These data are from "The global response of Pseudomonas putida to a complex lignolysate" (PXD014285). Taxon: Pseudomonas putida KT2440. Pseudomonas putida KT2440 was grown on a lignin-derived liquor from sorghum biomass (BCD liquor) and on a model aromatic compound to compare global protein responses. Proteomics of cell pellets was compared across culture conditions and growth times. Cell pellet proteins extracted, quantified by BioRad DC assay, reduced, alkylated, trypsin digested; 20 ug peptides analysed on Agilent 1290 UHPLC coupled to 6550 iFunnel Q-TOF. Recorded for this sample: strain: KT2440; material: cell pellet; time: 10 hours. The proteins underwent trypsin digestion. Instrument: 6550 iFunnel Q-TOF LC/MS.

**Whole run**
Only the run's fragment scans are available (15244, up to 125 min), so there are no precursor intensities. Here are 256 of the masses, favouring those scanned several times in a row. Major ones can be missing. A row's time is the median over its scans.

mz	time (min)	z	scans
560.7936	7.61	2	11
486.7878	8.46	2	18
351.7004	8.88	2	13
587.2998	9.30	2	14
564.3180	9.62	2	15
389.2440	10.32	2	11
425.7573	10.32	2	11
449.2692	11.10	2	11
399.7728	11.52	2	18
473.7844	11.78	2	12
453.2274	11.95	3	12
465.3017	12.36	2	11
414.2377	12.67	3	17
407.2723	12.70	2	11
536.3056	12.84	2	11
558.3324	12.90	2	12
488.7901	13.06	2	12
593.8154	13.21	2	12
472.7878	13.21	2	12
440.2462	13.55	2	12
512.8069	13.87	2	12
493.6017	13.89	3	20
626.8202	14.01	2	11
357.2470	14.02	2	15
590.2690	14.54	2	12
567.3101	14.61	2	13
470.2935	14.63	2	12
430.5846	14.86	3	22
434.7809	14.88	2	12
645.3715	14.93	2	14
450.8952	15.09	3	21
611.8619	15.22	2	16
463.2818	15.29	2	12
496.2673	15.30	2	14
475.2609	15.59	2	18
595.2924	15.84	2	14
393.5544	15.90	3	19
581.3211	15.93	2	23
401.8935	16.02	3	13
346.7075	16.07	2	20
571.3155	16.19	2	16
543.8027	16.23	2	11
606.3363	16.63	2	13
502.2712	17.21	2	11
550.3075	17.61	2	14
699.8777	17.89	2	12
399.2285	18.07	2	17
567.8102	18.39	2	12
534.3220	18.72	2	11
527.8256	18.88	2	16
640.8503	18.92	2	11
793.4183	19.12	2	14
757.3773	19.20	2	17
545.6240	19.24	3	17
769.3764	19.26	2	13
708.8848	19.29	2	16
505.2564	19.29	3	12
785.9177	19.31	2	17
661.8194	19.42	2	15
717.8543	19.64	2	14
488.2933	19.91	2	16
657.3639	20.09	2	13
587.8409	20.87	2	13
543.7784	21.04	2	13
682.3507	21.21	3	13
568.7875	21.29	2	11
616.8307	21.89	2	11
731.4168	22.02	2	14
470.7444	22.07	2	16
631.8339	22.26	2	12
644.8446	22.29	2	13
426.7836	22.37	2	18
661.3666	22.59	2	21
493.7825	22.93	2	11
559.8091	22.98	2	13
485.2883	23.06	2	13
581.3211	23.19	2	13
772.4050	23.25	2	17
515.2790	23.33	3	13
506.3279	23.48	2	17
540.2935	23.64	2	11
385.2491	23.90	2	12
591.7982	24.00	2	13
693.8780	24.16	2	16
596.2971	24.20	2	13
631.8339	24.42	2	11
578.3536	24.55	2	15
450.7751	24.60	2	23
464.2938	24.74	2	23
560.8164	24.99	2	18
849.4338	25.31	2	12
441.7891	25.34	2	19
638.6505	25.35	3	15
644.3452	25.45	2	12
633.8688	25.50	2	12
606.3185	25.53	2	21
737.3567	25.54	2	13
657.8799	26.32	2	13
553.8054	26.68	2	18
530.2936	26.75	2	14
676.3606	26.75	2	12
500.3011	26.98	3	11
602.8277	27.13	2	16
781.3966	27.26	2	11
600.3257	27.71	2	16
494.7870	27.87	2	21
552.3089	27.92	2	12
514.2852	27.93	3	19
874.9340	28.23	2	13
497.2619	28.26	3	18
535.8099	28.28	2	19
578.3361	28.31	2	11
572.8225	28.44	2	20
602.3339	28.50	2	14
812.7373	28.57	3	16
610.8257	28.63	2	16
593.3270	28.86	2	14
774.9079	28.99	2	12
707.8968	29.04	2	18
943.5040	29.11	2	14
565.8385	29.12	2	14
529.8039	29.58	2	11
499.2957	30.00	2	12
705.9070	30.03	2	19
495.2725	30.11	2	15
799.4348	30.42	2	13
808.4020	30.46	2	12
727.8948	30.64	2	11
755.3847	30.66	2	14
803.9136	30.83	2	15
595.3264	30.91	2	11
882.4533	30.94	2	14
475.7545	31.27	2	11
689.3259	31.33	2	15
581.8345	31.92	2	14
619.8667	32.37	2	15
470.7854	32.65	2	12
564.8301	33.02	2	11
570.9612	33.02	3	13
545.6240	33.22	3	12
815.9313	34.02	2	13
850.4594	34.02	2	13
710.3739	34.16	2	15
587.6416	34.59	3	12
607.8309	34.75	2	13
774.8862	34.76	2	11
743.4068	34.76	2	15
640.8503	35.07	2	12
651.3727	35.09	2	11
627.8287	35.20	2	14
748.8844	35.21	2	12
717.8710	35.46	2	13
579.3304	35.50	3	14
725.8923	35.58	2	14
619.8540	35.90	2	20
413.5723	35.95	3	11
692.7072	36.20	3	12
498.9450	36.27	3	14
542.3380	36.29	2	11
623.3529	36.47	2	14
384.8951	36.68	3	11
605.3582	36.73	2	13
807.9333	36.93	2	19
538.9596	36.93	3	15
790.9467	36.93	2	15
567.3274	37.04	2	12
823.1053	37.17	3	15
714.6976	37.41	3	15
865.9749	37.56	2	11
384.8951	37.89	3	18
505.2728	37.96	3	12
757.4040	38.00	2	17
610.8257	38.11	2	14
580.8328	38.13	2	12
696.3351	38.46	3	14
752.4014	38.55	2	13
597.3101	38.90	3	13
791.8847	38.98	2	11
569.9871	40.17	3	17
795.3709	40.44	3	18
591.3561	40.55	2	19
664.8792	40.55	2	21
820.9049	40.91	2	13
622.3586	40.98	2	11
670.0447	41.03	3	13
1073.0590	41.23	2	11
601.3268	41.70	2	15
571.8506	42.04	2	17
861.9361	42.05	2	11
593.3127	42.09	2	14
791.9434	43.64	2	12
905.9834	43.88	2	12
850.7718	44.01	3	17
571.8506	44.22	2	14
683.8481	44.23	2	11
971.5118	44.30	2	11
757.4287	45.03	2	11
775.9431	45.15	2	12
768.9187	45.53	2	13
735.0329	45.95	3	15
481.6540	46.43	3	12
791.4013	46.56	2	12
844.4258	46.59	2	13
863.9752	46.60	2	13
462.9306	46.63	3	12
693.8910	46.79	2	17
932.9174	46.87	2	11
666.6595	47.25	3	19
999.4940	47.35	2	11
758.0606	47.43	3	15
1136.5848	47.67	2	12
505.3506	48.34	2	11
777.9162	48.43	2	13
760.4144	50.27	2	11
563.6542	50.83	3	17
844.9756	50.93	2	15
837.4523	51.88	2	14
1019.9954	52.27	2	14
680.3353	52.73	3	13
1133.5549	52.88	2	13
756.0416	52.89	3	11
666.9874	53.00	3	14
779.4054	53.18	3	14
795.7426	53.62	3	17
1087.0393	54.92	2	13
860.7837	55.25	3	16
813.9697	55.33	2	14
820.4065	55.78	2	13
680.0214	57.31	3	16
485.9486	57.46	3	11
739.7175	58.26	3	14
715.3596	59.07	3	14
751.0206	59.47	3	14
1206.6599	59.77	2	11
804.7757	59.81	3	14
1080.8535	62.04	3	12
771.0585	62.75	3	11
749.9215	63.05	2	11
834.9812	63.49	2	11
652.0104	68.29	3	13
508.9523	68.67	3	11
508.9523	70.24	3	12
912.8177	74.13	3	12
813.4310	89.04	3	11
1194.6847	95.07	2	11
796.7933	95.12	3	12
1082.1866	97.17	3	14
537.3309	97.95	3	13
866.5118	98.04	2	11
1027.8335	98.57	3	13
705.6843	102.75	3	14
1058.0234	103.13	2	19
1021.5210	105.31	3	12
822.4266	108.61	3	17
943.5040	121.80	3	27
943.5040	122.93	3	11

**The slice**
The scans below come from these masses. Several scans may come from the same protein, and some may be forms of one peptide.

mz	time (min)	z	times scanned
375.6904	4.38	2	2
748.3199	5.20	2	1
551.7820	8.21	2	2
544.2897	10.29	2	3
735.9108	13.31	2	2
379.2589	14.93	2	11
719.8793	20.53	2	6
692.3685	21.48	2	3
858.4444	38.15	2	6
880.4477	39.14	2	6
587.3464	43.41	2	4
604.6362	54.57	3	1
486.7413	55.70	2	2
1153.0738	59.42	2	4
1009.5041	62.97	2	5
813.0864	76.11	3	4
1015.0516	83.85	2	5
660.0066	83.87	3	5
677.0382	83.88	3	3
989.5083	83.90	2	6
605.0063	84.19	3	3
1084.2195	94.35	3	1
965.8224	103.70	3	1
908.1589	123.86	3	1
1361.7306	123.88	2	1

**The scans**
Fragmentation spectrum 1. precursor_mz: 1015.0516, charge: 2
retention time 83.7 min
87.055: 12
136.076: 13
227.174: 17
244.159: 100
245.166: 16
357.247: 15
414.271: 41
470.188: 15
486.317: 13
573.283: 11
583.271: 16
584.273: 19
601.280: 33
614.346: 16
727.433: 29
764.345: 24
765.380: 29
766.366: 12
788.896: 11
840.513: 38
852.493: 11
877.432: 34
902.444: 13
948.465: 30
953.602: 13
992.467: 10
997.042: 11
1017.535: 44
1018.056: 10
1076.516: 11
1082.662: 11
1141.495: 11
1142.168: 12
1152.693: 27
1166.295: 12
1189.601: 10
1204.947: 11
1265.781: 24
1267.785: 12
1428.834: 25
Proposed sequence: DPSSTLYIAQLLLEAGLPK (99%)
What each peak is:
mz,ion
414.271,y4
840.513,y8
877.432,b8
601.280,b6
948.465,b9
727.433,y7
1152.693,y11
1428.834,y13
1265.781,y12
764.345,b7
227.174,internal-LL
583.271,b6-18
614.346,y6
470.188,b5-18
357.247,y3
136.076,imm. Y
953.602,y9
1076.516,b10
573.283,a6
1189.601,b11

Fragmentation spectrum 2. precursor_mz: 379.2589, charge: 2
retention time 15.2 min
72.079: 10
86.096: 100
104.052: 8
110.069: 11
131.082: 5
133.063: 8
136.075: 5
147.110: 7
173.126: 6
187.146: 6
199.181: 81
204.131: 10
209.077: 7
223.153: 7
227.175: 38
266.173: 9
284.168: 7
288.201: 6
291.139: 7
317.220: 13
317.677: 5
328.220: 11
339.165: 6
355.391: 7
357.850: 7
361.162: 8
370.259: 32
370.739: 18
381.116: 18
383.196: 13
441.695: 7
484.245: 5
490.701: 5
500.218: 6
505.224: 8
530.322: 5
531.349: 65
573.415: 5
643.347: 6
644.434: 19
Proposed sequence: LLTILGK (95%)
What each peak is:
mz,ion
86.096,imm. L/I
199.181,a2
531.349,y5
227.175,b2
370.259,precursor-18(2+)
644.434,y6
317.220,y3
328.220,b3
204.131,y2
266.173,y5(2+)
147.110,y1

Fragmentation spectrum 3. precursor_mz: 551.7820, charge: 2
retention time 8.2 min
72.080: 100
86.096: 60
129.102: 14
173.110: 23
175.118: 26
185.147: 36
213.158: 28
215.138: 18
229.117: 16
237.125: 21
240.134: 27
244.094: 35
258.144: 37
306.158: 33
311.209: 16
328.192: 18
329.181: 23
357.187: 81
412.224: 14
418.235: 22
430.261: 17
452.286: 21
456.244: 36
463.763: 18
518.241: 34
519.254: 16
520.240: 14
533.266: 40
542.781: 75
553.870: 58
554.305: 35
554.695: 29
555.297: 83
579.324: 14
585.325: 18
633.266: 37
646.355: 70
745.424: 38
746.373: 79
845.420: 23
Proposed sequence: VGTVIDPDMR (90%)
What each peak is:
mz,ion
72.080,imm. V
542.781,precursor-18(2+)
86.096,imm. L/I
633.266,y5
258.144,b3
518.241,y4
306.158,y2
240.134,b3-18
175.118,y1
845.420,y7
452.286,b5-18
585.325,b6
129.102,a2

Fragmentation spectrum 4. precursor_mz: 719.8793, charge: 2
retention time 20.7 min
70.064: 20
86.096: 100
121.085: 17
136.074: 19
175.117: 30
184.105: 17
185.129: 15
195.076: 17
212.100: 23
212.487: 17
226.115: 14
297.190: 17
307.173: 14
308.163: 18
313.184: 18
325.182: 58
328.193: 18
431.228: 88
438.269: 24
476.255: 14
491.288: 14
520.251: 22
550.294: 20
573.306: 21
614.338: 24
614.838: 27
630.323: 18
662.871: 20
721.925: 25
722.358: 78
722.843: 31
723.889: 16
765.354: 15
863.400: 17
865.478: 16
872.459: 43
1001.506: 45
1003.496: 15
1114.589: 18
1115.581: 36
Proposed sequence: NPLLEDVNLQGAR (99%)
What each peak is:
mz,ion
86.096,imm. L/I
431.228,y4
325.182,b3
1001.506,y9
872.459,y8
175.117,y1
614.838,y11(2+) M+1
614.338,y11(2+)
438.269,b4
212.100,b2
70.064,imm. P
662.871,y12(2+)
550.294,b5-17
1114.589,y10
308.163,b3-17
184.105,a2
297.190,a3
195.076,b2-17
307.173,b3-18

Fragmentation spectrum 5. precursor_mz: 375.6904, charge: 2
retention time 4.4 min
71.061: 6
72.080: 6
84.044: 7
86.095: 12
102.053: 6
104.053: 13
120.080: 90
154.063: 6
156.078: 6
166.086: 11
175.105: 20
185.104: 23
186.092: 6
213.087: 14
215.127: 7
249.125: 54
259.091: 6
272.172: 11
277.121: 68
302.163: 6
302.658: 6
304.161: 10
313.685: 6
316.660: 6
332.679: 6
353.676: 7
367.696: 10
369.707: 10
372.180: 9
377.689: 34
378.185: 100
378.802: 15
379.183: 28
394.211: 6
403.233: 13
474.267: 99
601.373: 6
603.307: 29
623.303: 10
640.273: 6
Proposed sequence: FEGQAAK (55%)
What each peak is:
mz,ion
474.267,y5
120.080,imm. F
277.121,b2
249.125,a2
603.307,y6
84.044,imm. E-18
302.163,y6(2+)

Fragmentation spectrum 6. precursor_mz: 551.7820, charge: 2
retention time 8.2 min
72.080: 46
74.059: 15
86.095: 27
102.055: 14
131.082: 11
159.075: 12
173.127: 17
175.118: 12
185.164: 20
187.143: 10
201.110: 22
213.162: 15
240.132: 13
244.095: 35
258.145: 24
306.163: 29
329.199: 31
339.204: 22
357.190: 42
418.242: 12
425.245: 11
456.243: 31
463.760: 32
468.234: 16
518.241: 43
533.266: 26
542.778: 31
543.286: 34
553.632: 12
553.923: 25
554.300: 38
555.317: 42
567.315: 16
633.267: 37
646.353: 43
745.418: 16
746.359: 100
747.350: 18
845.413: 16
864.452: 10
The same precursor as scan 3 and at about the same time. Shared peaks include that scan's b3, y1, y2, y4, y5 and y7.
Proposed sequence: VGTVIDPDMR (90%)
What each peak is:
mz,ion
746.359,y6
72.080,imm. V
518.241,y4
633.267,y5
542.778,precursor-18(2+)
306.163,y2
86.095,imm. L/I
258.145,b3
339.204,b4-18
185.164,internal-VI-28
567.315,b6-18
845.413,y7
213.162,internal-VI
74.059,imm. T
240.132,b3-18
175.118,y1

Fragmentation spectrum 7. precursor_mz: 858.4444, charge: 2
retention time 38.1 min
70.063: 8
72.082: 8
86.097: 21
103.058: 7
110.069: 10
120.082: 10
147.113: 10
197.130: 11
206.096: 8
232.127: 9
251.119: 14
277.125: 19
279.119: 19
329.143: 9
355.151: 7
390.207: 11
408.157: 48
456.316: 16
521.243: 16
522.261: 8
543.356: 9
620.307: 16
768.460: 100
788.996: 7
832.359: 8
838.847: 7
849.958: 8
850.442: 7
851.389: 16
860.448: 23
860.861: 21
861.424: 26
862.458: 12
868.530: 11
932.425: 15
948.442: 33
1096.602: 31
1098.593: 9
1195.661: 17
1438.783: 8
Proposed sequence: MFELVDNVPQSPVIK (99%)
What each peak is:
mz,ion
768.460,y7
408.157,b3
948.442,b8
1096.602,y10
86.097,imm. L/I
279.119,b2
1195.661,y11
521.243,b4
620.307,b5
456.316,y4
251.119,a2
120.082,imm. F
147.113,y1
329.143,internal-VDN
543.356,y5
72.082,imm. V
70.063,imm. P
832.359,b7-17
849.958,precursor-17(2+)

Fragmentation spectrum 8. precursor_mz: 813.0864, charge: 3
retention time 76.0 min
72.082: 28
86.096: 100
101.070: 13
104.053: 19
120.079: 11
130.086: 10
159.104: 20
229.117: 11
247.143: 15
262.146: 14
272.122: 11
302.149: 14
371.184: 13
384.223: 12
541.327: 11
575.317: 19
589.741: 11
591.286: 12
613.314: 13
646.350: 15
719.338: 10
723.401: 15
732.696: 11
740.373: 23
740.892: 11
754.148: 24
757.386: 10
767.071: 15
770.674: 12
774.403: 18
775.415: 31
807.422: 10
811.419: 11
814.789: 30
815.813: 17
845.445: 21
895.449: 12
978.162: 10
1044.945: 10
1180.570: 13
Proposed sequence: LSIGIEHSDDIIADLAQALEASR (90%)
What each peak is:
mz,ion
86.096,imm. L/I
740.373,b14(2+)
845.445,y8
575.317,y5
774.403,y7
646.350,y6
262.146,y2
101.070,imm. Q
1180.570,b11
384.223,internal-LAQA
807.422,precursor-17(3+)
757.386,y7-17

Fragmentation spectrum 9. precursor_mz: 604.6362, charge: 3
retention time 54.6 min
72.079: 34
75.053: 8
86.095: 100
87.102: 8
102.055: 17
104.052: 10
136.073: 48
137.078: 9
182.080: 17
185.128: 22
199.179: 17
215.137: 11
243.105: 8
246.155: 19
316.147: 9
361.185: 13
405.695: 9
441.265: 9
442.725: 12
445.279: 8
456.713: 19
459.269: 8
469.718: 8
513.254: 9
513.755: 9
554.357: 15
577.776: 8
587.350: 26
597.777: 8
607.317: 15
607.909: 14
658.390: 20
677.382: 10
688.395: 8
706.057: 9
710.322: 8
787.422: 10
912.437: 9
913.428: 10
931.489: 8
Proposed sequence: FAAHDDIAALEALIDAR (90%)
What each peak is:
mz,ion
86.095,imm. L/I
587.350,y5
658.390,y6
246.155,y2
456.713,b9(2+)
102.055,imm. E
361.185,y3
787.422,y7
513.755,b10(2+) M+1
513.254,b10(2+)
577.776,b11(2+)

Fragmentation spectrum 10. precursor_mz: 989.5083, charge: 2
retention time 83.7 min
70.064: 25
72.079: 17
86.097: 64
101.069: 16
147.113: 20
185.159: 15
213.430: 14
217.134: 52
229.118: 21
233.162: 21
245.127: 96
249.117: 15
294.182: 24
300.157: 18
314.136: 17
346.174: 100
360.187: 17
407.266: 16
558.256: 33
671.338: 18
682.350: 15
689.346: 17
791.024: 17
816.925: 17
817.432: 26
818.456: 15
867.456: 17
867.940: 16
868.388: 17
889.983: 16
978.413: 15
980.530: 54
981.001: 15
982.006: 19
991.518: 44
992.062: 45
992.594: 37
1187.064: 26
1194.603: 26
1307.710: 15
Proposed sequence: PFTPDLIDEMEVLALFK (99%)
What each peak is:
mz,ion
346.174,b3
245.127,b2
86.097,imm. L/I
980.530,precursor-18(2+)
217.134,a2
558.256,b5
817.432,y14(2+) M+1
1194.603,y10
70.064,imm. P
294.182,y2
229.118,internal-DL
147.113,y1
671.338,b6
816.925,y14(2+)
72.079,imm. V
867.456,y15(2+)
314.136,internal-TPD
407.266,y3
1307.710,y11
981.001,precursor-17(2+)

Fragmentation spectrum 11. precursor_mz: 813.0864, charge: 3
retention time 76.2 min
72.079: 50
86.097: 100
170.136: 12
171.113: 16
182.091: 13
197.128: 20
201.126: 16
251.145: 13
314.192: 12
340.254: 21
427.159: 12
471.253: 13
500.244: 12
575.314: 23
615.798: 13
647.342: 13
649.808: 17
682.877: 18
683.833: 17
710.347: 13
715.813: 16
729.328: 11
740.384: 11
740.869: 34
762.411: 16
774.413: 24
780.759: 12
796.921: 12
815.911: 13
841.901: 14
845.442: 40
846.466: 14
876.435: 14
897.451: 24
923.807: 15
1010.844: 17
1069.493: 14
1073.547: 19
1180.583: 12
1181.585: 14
Same precursor as scan 8 and at about the same time. The peaks in common include that scan's b11, b14(2+), y5, y7 and y8.
Proposed sequence: LSIGIEHSDDIIADLAQALEASR (90%)
What each peak is:
mz,ion
86.097,imm. L/I
845.442,y8
774.413,y7
575.314,y5
1073.547,y10
201.126,b2
1181.585,b11 M+1
647.342,b12(2+)
471.253,y9-17(2+)
796.921,b15(2+)
1180.583,b11
740.384,b14(2+)

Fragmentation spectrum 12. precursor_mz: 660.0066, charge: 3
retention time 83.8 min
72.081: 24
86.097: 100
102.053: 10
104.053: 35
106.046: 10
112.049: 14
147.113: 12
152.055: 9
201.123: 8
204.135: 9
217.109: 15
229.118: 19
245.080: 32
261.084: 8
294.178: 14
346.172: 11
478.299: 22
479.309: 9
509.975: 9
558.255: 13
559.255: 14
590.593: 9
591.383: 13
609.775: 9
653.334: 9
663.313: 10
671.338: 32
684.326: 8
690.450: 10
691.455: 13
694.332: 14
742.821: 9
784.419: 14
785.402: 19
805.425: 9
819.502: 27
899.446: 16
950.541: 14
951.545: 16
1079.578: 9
Same neutral mass as scan 10, in a different charge state and at about the same time. Recurring here: scan 10's b3, b5, b6, y1 and y2.
Proposed sequence: PFTPDLIDEMEVLALFK (99%)
What each peak is:
mz,ion
86.097,imm. L/I
104.053,imm. M
671.338,b6
819.502,y7
72.081,imm. V
478.299,y4
229.118,internal-DL
951.545,y8 M+1
899.446,b8
950.541,y8
784.419,b7
294.178,y2
558.255,b5
591.383,y5
147.113,y1
346.172,b3
690.450,y6
102.053,imm. E
204.135,y3(2+)
653.334,b6-18
1079.578,y9
201.123,internal-DL-28

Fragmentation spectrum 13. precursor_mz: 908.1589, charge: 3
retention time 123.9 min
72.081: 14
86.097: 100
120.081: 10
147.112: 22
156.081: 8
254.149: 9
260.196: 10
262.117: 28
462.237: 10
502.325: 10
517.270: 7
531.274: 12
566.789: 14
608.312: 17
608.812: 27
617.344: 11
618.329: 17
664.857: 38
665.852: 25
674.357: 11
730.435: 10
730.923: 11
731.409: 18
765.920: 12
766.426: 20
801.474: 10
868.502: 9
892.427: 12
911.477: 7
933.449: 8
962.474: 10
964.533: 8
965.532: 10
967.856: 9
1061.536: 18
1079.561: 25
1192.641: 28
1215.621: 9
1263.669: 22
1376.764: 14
Proposed sequence: FNLSNMLAAVATLLALDYALDEILK (99%)
What each peak is:
mz,ion
86.097,imm. L/I
1192.641,y10
262.117,b2
1079.561,y9
147.112,y1
1263.669,y11
1061.536,b10
72.081,imm. V
1376.764,y12
531.274,y9-18(2+)
617.344,y5
120.081,imm. F
962.474,b9
801.474,y7
965.532,y8 M+1
502.325,y4
730.435,y6
260.196,y2
462.237,b4
1215.621,b12-18
964.533,y8

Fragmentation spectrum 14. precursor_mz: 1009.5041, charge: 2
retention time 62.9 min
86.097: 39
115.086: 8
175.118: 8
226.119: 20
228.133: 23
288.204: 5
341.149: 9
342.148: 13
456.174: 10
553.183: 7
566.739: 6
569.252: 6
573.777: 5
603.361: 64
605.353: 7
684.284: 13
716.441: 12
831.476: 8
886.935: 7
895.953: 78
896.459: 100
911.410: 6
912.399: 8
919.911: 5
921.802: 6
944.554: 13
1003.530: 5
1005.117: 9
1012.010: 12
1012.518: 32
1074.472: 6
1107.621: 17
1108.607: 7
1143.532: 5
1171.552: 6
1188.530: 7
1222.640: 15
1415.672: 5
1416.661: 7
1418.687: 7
Proposed sequence: LNPQDDLDYLDIPAFLR (99%)
What each peak is:
mz,ion
896.459,y15(2+) M+1
895.953,y15(2+)
603.361,y5
86.097,imm. L/I
228.133,b2
226.119,internal-PQ
1107.621,y9
1222.640,y10
944.554,y8
684.284,internal-PQDDLD
716.441,y6
456.174,internal-PQDD
831.476,y7
175.118,y1
886.935,y15-18(2+)
569.252,internal-PQDDL
1074.472,b9
911.410,b8
288.204,y2
1415.672,b12

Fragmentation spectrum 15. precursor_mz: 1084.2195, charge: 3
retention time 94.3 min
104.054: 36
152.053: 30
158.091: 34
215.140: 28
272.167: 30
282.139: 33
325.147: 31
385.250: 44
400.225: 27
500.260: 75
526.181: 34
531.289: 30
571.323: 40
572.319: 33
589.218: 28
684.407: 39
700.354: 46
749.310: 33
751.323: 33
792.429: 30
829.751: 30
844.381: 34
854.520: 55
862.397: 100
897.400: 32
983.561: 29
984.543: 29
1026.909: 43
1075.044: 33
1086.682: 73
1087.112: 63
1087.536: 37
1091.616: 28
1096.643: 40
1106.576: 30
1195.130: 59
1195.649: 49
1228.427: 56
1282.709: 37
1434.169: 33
Proposed sequence: no peptide assigned

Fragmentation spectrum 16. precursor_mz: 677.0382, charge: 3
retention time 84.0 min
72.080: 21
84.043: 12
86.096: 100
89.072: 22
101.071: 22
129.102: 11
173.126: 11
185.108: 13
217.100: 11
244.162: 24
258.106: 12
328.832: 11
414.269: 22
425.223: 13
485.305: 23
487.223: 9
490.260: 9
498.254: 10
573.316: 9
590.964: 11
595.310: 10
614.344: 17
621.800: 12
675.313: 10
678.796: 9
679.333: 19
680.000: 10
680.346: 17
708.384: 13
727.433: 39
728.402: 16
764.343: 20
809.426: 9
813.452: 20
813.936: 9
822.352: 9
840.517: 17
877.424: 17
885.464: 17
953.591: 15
Same neutral mass as scan 1, at another charge and at about the same time. Shared peaks include that scan's b7, b8, y4, y6, y7, y8 and y9.
Proposed sequence: DPSSTLYIAQLLLEAGLPK (99%)
What each peak is:
mz,ion
86.096,imm. L/I
727.433,y7
244.162,y2
485.305,y5
101.071,imm. Q
414.269,y4
764.343,b7
614.344,y6
877.424,b8
840.517,y8
953.591,y9
258.106,internal-EAG
84.043,imm. E-18
129.102,y1-18

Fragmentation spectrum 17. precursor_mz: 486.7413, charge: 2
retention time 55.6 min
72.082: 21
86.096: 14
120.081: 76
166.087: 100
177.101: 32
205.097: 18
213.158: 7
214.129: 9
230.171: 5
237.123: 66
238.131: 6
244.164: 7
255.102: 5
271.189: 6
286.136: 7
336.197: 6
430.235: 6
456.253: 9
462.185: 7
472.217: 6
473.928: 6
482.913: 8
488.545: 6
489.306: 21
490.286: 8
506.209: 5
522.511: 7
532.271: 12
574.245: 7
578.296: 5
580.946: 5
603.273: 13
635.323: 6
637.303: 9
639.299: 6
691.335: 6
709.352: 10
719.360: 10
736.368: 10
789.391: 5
Proposed sequence: GFFGDLVAF (95%)
What each peak is:
mz,ion
166.087,y1
120.081,imm. F
237.123,y2
177.101,a2
72.082,imm. V
205.097,b2
86.096,imm. L/I
736.368,b7
637.303,b6
336.197,y3
506.209,b5-18
789.391,b8-18

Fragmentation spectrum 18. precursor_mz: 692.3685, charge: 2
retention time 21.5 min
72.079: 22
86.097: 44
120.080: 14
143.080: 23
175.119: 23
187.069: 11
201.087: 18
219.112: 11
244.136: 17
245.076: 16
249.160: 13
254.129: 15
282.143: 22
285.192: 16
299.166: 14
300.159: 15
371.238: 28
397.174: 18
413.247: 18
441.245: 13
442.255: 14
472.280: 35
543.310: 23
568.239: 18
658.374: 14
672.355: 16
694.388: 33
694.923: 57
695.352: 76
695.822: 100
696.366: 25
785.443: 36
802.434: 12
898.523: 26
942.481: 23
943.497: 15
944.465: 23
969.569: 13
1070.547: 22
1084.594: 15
Proposed sequence: EAVDALIEAPEVK (99%)
What each peak is:
mz,ion
86.097,imm. L/I
785.443,y7
472.280,y4
694.388,b7-18
898.523,y8
543.310,y5
282.143,b3-18
72.079,imm. V
201.087,b2
397.174,b4-18
672.355,y6
1084.594,y10
300.159,b3
969.569,y9
441.245,y8-17(2+)

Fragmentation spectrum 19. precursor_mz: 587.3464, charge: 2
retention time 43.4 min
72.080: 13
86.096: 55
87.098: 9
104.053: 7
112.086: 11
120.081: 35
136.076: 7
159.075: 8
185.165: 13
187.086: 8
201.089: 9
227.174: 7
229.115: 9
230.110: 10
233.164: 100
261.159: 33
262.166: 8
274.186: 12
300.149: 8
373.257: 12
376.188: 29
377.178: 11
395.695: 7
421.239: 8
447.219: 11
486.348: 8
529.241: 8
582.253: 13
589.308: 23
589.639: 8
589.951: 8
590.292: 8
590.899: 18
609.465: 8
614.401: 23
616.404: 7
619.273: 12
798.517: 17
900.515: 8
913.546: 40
Proposed sequence: FIDALQLVVR (99%)
What each peak is:
mz,ion
233.164,a2
86.096,imm. L/I
913.546,y8
120.081,imm. F
261.159,b2
376.188,b3
614.401,y5
798.517,y7
72.080,imm. V
274.186,y2
373.257,y3
112.086,imm. R-17
447.219,b4
486.348,y4
900.515,b8

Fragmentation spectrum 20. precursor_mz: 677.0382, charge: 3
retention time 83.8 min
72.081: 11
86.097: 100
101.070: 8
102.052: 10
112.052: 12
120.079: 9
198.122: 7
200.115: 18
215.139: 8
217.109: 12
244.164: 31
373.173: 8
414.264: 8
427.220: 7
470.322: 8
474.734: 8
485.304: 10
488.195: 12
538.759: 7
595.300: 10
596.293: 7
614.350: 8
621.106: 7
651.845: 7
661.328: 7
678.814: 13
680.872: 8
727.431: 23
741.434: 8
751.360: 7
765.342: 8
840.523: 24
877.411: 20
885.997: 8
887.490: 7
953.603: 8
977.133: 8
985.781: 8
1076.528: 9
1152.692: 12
The same precursor as scan 16 and at about the same time. The peaks in common include scan 16's b8, y2, y4, y5, y6, y7, y8 and y9.
Proposed sequence: DPSSTLYIAQLLLEAGLPK (99%)
What each peak is:
mz,ion
86.097,imm. L/I
244.164,y2
840.523,y8
727.431,y7
877.411,b8
488.195,b5
1152.692,y11
485.304,y5
1076.528,b10
373.173,internal-PSST
414.264,y4
953.603,y9
614.350,y6
215.139,internal-TL
101.070,imm. Q

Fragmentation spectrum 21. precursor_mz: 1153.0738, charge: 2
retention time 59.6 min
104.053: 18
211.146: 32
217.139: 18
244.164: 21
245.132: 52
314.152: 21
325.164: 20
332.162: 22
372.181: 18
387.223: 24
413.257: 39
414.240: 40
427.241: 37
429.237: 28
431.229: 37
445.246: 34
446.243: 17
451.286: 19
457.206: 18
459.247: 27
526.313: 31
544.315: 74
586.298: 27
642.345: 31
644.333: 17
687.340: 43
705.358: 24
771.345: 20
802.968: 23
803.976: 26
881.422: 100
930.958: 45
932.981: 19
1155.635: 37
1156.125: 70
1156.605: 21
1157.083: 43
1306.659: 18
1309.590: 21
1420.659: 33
Proposed sequence: none found

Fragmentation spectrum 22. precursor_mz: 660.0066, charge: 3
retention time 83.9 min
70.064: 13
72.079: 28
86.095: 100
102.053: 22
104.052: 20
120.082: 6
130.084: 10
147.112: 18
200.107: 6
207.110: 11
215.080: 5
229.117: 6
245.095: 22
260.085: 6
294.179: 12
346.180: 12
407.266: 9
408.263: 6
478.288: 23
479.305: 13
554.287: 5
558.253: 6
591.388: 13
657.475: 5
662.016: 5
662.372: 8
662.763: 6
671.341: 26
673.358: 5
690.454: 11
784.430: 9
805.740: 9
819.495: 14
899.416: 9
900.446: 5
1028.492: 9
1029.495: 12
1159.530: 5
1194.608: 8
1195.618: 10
Same precursor as scan 12 and at about the same time. Recurring here: scan 12's b5, b6, b7, y1, y2, y5, y6 and y7.
Proposed sequence: PFTPDLIDEMEVLALFK (99%)
What each peak is:
mz,ion
86.095,imm. L/I
72.079,imm. V
671.341,b6
104.052,imm. M
147.112,y1
819.495,y7
70.064,imm. P
591.388,y5
346.180,b3
294.179,y2
1029.495,b9 M+1
690.454,y6
1195.618,y10 M+1
130.084,y1-17
1028.492,b9
784.430,b7
407.266,y3
1194.608,y10
558.253,b5
120.082,imm. F
229.117,internal-DL
1159.530,b10

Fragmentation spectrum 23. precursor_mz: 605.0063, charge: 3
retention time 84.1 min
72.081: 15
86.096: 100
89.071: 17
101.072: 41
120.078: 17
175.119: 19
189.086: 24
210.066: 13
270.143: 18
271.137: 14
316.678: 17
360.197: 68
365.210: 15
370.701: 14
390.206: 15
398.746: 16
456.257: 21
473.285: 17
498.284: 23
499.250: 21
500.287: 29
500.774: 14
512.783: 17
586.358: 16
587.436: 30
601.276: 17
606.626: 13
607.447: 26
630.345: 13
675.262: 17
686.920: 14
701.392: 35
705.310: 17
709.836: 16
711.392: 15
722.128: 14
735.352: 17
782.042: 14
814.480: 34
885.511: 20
Proposed sequence: TSVTQLVAQALDLLGQR (99%)
What each peak is:
mz,ion
86.096,imm. L/I
360.197,y3
101.072,imm. Q
701.392,y6
814.480,y7
189.086,b2
498.284,y9-18(2+)
456.257,y4-17
499.250,b5-18
885.511,y8
175.119,y1
270.143,b3-18
473.285,y4
586.358,y5
72.081,imm. V
711.392,b7-18
630.345,b6

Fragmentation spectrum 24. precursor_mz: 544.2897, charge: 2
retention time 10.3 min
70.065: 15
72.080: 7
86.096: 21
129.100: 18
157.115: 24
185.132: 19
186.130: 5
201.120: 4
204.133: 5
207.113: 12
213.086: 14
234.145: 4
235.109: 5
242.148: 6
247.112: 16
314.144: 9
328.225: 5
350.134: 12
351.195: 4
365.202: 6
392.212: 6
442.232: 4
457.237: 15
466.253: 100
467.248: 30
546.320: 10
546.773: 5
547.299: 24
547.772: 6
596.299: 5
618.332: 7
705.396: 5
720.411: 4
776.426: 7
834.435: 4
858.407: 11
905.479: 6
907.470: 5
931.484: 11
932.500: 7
Proposed sequence: no confident match

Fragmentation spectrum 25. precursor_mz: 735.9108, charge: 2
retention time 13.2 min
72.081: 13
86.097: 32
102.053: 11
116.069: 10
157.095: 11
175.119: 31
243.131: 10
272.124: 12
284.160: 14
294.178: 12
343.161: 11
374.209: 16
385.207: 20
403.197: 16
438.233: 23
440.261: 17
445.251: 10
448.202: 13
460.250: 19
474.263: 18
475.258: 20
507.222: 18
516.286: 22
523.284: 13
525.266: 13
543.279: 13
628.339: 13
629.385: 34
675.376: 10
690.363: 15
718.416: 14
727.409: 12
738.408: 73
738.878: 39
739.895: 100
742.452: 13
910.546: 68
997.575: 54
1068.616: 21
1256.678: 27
Proposed sequence: ITSTASPALIAAAQR (99%)
What each peak is:
mz,ion
910.546,y9
997.575,y10
629.385,y6
86.097,imm. L/I
175.119,y1
1256.678,y13
516.286,y5
1068.616,y11
385.207,b4-18
474.263,b5
374.209,y3
284.160,b3-18
543.279,b6-18
742.452,y7
727.409,precursor-17(2+)
445.251,y4

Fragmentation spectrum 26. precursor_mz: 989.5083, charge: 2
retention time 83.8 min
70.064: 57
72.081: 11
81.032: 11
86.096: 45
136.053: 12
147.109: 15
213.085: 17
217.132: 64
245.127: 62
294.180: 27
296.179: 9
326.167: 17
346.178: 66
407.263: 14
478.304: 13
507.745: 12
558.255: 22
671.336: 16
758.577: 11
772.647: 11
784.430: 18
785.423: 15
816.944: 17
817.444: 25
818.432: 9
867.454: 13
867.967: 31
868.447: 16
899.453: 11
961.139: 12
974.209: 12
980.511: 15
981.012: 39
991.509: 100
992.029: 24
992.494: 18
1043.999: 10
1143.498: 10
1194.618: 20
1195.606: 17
The same precursor as scan 10 and at about the same time. Shared peaks include that scan's b2, b3, b5, b6, y2, y3, y10 and y15(2+).
Proposed sequence: PFTPDLIDEMEVLALFK (99%)
What each peak is:
mz,ion
346.178,b3
217.132,a2
245.127,b2
70.064,imm. P
86.096,imm. L/I
981.012,precursor-17(2+)
294.180,y2
817.444,y14(2+) M+1
558.255,b5
1194.618,y10
784.430,b7
816.944,y14(2+)
671.336,b6
980.511,precursor-18(2+)
407.263,y3
867.454,y15(2+)
478.304,y4
72.081,imm. V
899.453,b8

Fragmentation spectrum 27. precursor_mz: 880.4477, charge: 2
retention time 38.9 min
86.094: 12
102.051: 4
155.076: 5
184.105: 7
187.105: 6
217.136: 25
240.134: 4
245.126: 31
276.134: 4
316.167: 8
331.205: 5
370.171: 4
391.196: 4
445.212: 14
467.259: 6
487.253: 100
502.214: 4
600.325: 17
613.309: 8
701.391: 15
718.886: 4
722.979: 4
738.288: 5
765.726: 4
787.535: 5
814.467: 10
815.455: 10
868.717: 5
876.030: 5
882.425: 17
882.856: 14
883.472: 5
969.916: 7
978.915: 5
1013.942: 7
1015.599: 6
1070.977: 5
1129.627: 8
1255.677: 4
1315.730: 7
Proposed sequence: MLAESVDSLITIPNEK (90%)
What each peak is:
mz,ion
487.253,y4
217.136,a2
600.325,y5
701.391,y6
445.212,b4
86.094,imm. L/I
814.467,y7
1129.627,y10
613.309,b6-18
316.167,b3
1315.730,y12
1255.677,b12-18

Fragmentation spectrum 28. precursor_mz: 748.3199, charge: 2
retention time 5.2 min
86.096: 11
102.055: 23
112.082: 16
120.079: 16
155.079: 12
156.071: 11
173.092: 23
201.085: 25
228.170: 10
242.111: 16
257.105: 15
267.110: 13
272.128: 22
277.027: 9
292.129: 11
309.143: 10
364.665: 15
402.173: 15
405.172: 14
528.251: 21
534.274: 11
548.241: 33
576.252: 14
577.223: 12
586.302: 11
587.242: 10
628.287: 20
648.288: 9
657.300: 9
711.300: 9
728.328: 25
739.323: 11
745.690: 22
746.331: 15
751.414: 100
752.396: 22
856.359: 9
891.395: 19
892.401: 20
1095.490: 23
Proposed sequence: AEAEGFYAEHSER (99%)
What each peak is:
mz,ion
548.241,y9(2+)
201.085,b2
728.328,y6
102.055,imm. E
173.092,a2
1095.490,y9
272.128,b3
528.251,y4
892.401,y7 M+1
891.395,y7
120.079,imm. F
364.665,y6(2+)
739.323,precursor-18(2+)
587.242,b6-18
657.300,y5
648.288,y11(2+)
711.300,y6-17

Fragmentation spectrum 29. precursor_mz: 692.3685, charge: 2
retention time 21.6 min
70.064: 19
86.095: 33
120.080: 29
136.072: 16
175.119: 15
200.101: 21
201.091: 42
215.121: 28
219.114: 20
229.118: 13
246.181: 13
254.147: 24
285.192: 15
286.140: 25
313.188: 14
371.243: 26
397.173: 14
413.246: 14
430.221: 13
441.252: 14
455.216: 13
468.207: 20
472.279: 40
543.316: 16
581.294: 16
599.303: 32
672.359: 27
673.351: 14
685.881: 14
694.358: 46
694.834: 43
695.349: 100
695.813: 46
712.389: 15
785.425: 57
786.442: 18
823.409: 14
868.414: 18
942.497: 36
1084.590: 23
Same precursor as scan 18 and at about the same time. Recurring here: that scan's y4, y5, y6 and y10.
Proposed sequence: EAVDALIEAPEVK (99%)
What each peak is:
mz,ion
472.279,y4
86.095,imm. L/I
599.303,b6
672.359,y6
286.140,internal-AVD
1084.590,y10
468.207,b5-18
70.064,imm. P
581.294,b6-18
543.316,y5
712.389,b7
823.409,b8-18
441.252,y8-17(2+)
397.173,b4-18
246.181,y2

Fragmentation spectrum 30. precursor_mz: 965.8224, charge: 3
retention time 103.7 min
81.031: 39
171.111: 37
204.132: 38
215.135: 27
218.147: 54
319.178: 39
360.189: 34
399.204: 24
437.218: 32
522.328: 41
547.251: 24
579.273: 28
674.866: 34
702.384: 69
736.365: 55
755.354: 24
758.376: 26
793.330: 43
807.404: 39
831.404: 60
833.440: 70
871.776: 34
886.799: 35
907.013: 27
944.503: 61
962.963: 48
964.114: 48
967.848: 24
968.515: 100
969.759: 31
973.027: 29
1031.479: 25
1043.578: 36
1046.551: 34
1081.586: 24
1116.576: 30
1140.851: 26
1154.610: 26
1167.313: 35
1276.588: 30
Proposed sequence: GFFGDLVAFMTSGPVVVQVLEGENAIAK (60%)
What each peak is:
mz,ion
702.384,y7
944.503,y9
736.365,b7
218.147,y2
807.404,b8
1043.578,y10
1154.610,y11-17

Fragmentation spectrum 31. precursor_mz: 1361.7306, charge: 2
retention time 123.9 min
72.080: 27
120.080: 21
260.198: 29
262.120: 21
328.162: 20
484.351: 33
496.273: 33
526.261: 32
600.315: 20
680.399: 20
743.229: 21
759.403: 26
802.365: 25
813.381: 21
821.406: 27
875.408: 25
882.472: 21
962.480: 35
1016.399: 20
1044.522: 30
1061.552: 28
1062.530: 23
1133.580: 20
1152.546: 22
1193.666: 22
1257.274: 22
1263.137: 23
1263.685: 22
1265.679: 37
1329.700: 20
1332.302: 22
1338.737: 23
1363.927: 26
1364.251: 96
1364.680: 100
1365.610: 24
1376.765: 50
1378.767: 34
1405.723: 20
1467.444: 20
The same neutral mass as scan 13, at another charge and at about the same time. The peaks in common include scan 13's b2, b9, b10, y2, y11 and y12.
Proposed sequence: FNLSNMLAAVATLLALDYALDEILK (90%)
What each peak is:
mz,ion
1376.765,y12
962.480,b9
1044.522,b10-17
260.198,y2
1061.552,b10
72.080,imm. V
1062.530,y9-17
1263.685,y11
120.080,imm. F
262.120,b2
1329.700,b13-17

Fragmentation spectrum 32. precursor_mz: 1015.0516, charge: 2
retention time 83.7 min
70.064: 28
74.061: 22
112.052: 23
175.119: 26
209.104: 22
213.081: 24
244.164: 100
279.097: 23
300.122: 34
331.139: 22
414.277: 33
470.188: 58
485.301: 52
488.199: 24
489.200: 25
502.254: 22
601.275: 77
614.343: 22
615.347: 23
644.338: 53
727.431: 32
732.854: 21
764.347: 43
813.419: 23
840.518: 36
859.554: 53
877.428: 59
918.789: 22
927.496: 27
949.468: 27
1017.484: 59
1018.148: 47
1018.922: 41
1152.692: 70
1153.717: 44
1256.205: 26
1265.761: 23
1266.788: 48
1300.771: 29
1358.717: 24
The same precursor as scan 1 and at about the same time. The peaks in common include that scan's b7, b8, y4, y6, y7, y8, y11 and y12.
Proposed sequence: DPSSTLYIAQLLLEAGLPK (99%)
What each peak is:
mz,ion
244.164,y2
601.275,b6
1152.692,y11
877.428,b8
470.188,b5-18
485.301,y5
764.347,b7
840.518,y8
300.122,b3
414.277,y4
727.431,y7
70.064,imm. P
488.199,b5
1265.761,y12
614.343,y6

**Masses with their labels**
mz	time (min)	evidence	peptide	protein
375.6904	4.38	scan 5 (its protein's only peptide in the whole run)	FEGQAAK (uncertain)	Molecular chaperone (A0A7V8EG57), if the peptide is right (rests on one peptide)
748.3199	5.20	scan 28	AEAEGFYAEHSER	ndk
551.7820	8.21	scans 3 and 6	VGTVIDPDMR	ftsZ
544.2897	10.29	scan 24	unknown	-
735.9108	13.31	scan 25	ITSTASPALIAAAQR	TIGR02647 family protein (Q88RE9)
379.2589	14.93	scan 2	LLTILGK	ftsZ
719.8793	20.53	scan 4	NPLLEDVNLQGAR	ftsZ
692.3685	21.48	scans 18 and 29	EAVDALIEAPEVK	mmsA-I
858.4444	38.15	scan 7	MFELVDNVPQSPVIK	ftsZ
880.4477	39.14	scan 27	MLAESVDSLITIPNEK	ftsZ
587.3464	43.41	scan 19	FIDALQLVVR	O-acetylhomoserine (Thiol)-lyase (Q88JW9)
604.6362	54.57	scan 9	FAAHDDIAALEALIDAR	O-acetylhomoserine (Thiol)-lyase (Q88JW9)
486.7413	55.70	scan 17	GFFGDLVAF	ndk
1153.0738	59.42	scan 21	unknown	-
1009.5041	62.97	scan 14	LNPQDDLDYLDIPAFLR	ftsZ
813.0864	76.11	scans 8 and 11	LSIGIEHSDDIIADLAQALEASR	O-acetylhomoserine (Thiol)-lyase (Q88JW9)
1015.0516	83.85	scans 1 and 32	DPSSTLYIAQLLLEAGLPK	mmsA-I
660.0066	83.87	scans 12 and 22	PFTPDLIDEMEVLALFK	TIGR02647 family protein (Q88RE9)
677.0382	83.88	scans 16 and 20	DPSSTLYIAQLLLEAGLPK	mmsA-I
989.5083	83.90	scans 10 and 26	PFTPDLIDEMEVLALFK	TIGR02647 family protein (Q88RE9)
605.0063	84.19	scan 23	TSVTQLVAQALDLLGQR	murE
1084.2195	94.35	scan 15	unknown	-
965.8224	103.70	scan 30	GFFGDLVAFMTSGPVVVQVLEGENAIAK (uncertain)	ndk, if the peptide is right
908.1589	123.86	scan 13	FNLSNMLAAVATLLALDYALDEILK	murE
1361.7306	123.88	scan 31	FNLSNMLAAVATLLALDYALDEILK	murE

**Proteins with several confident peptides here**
- Scans 1, 16, 18, 20, 29 and 32: 2 peptides of methylmalonate-semialdehyde dehydrogenase (CoA acylating) (mmsA-I, Q88Q97). These scans cover residues 177-195 and 206-218 of its 497 residues.
- Scans 2, 3, 4, 6, 7, 14 and 27: 6 peptides of Cell division protein FtsZ (ftsZ, Q59692). These scans cover residues 1-15, 153-175, 247-259, 295-304 and 378-394 of its 398 residues.
- Scans 8, 9, 11 and 19: 3 peptides of O-acetylhomoserine (Thiol)-lyase (PP_2528, Q88JW9). These scans cover residues 127-143, 354-363 and 402-424 of its 425 residues.
- Scans 10, 12, 22, 25 and 26: 2 peptides of TIGR02647 family protein (PP_0181, Q88RE9). These scans cover residues 2-18 and 28-42 of its 81 residues.
- Scans 13, 23 and 31: 2 peptides of UDP-N-acetylmuramoyl-L-alanyl-D-glutamate--2,6-diaminopimelate ligase (murE, Q88N81). These scans cover residues 114-130 and 304-328 of its 496 residues.
- Scans 17 and 28: 2 peptides of Nucleoside diphosphate kinase (ndk, Q88PK1). These scans cover residues 45-66 of its 141 residues. Scan 30 may belong here too.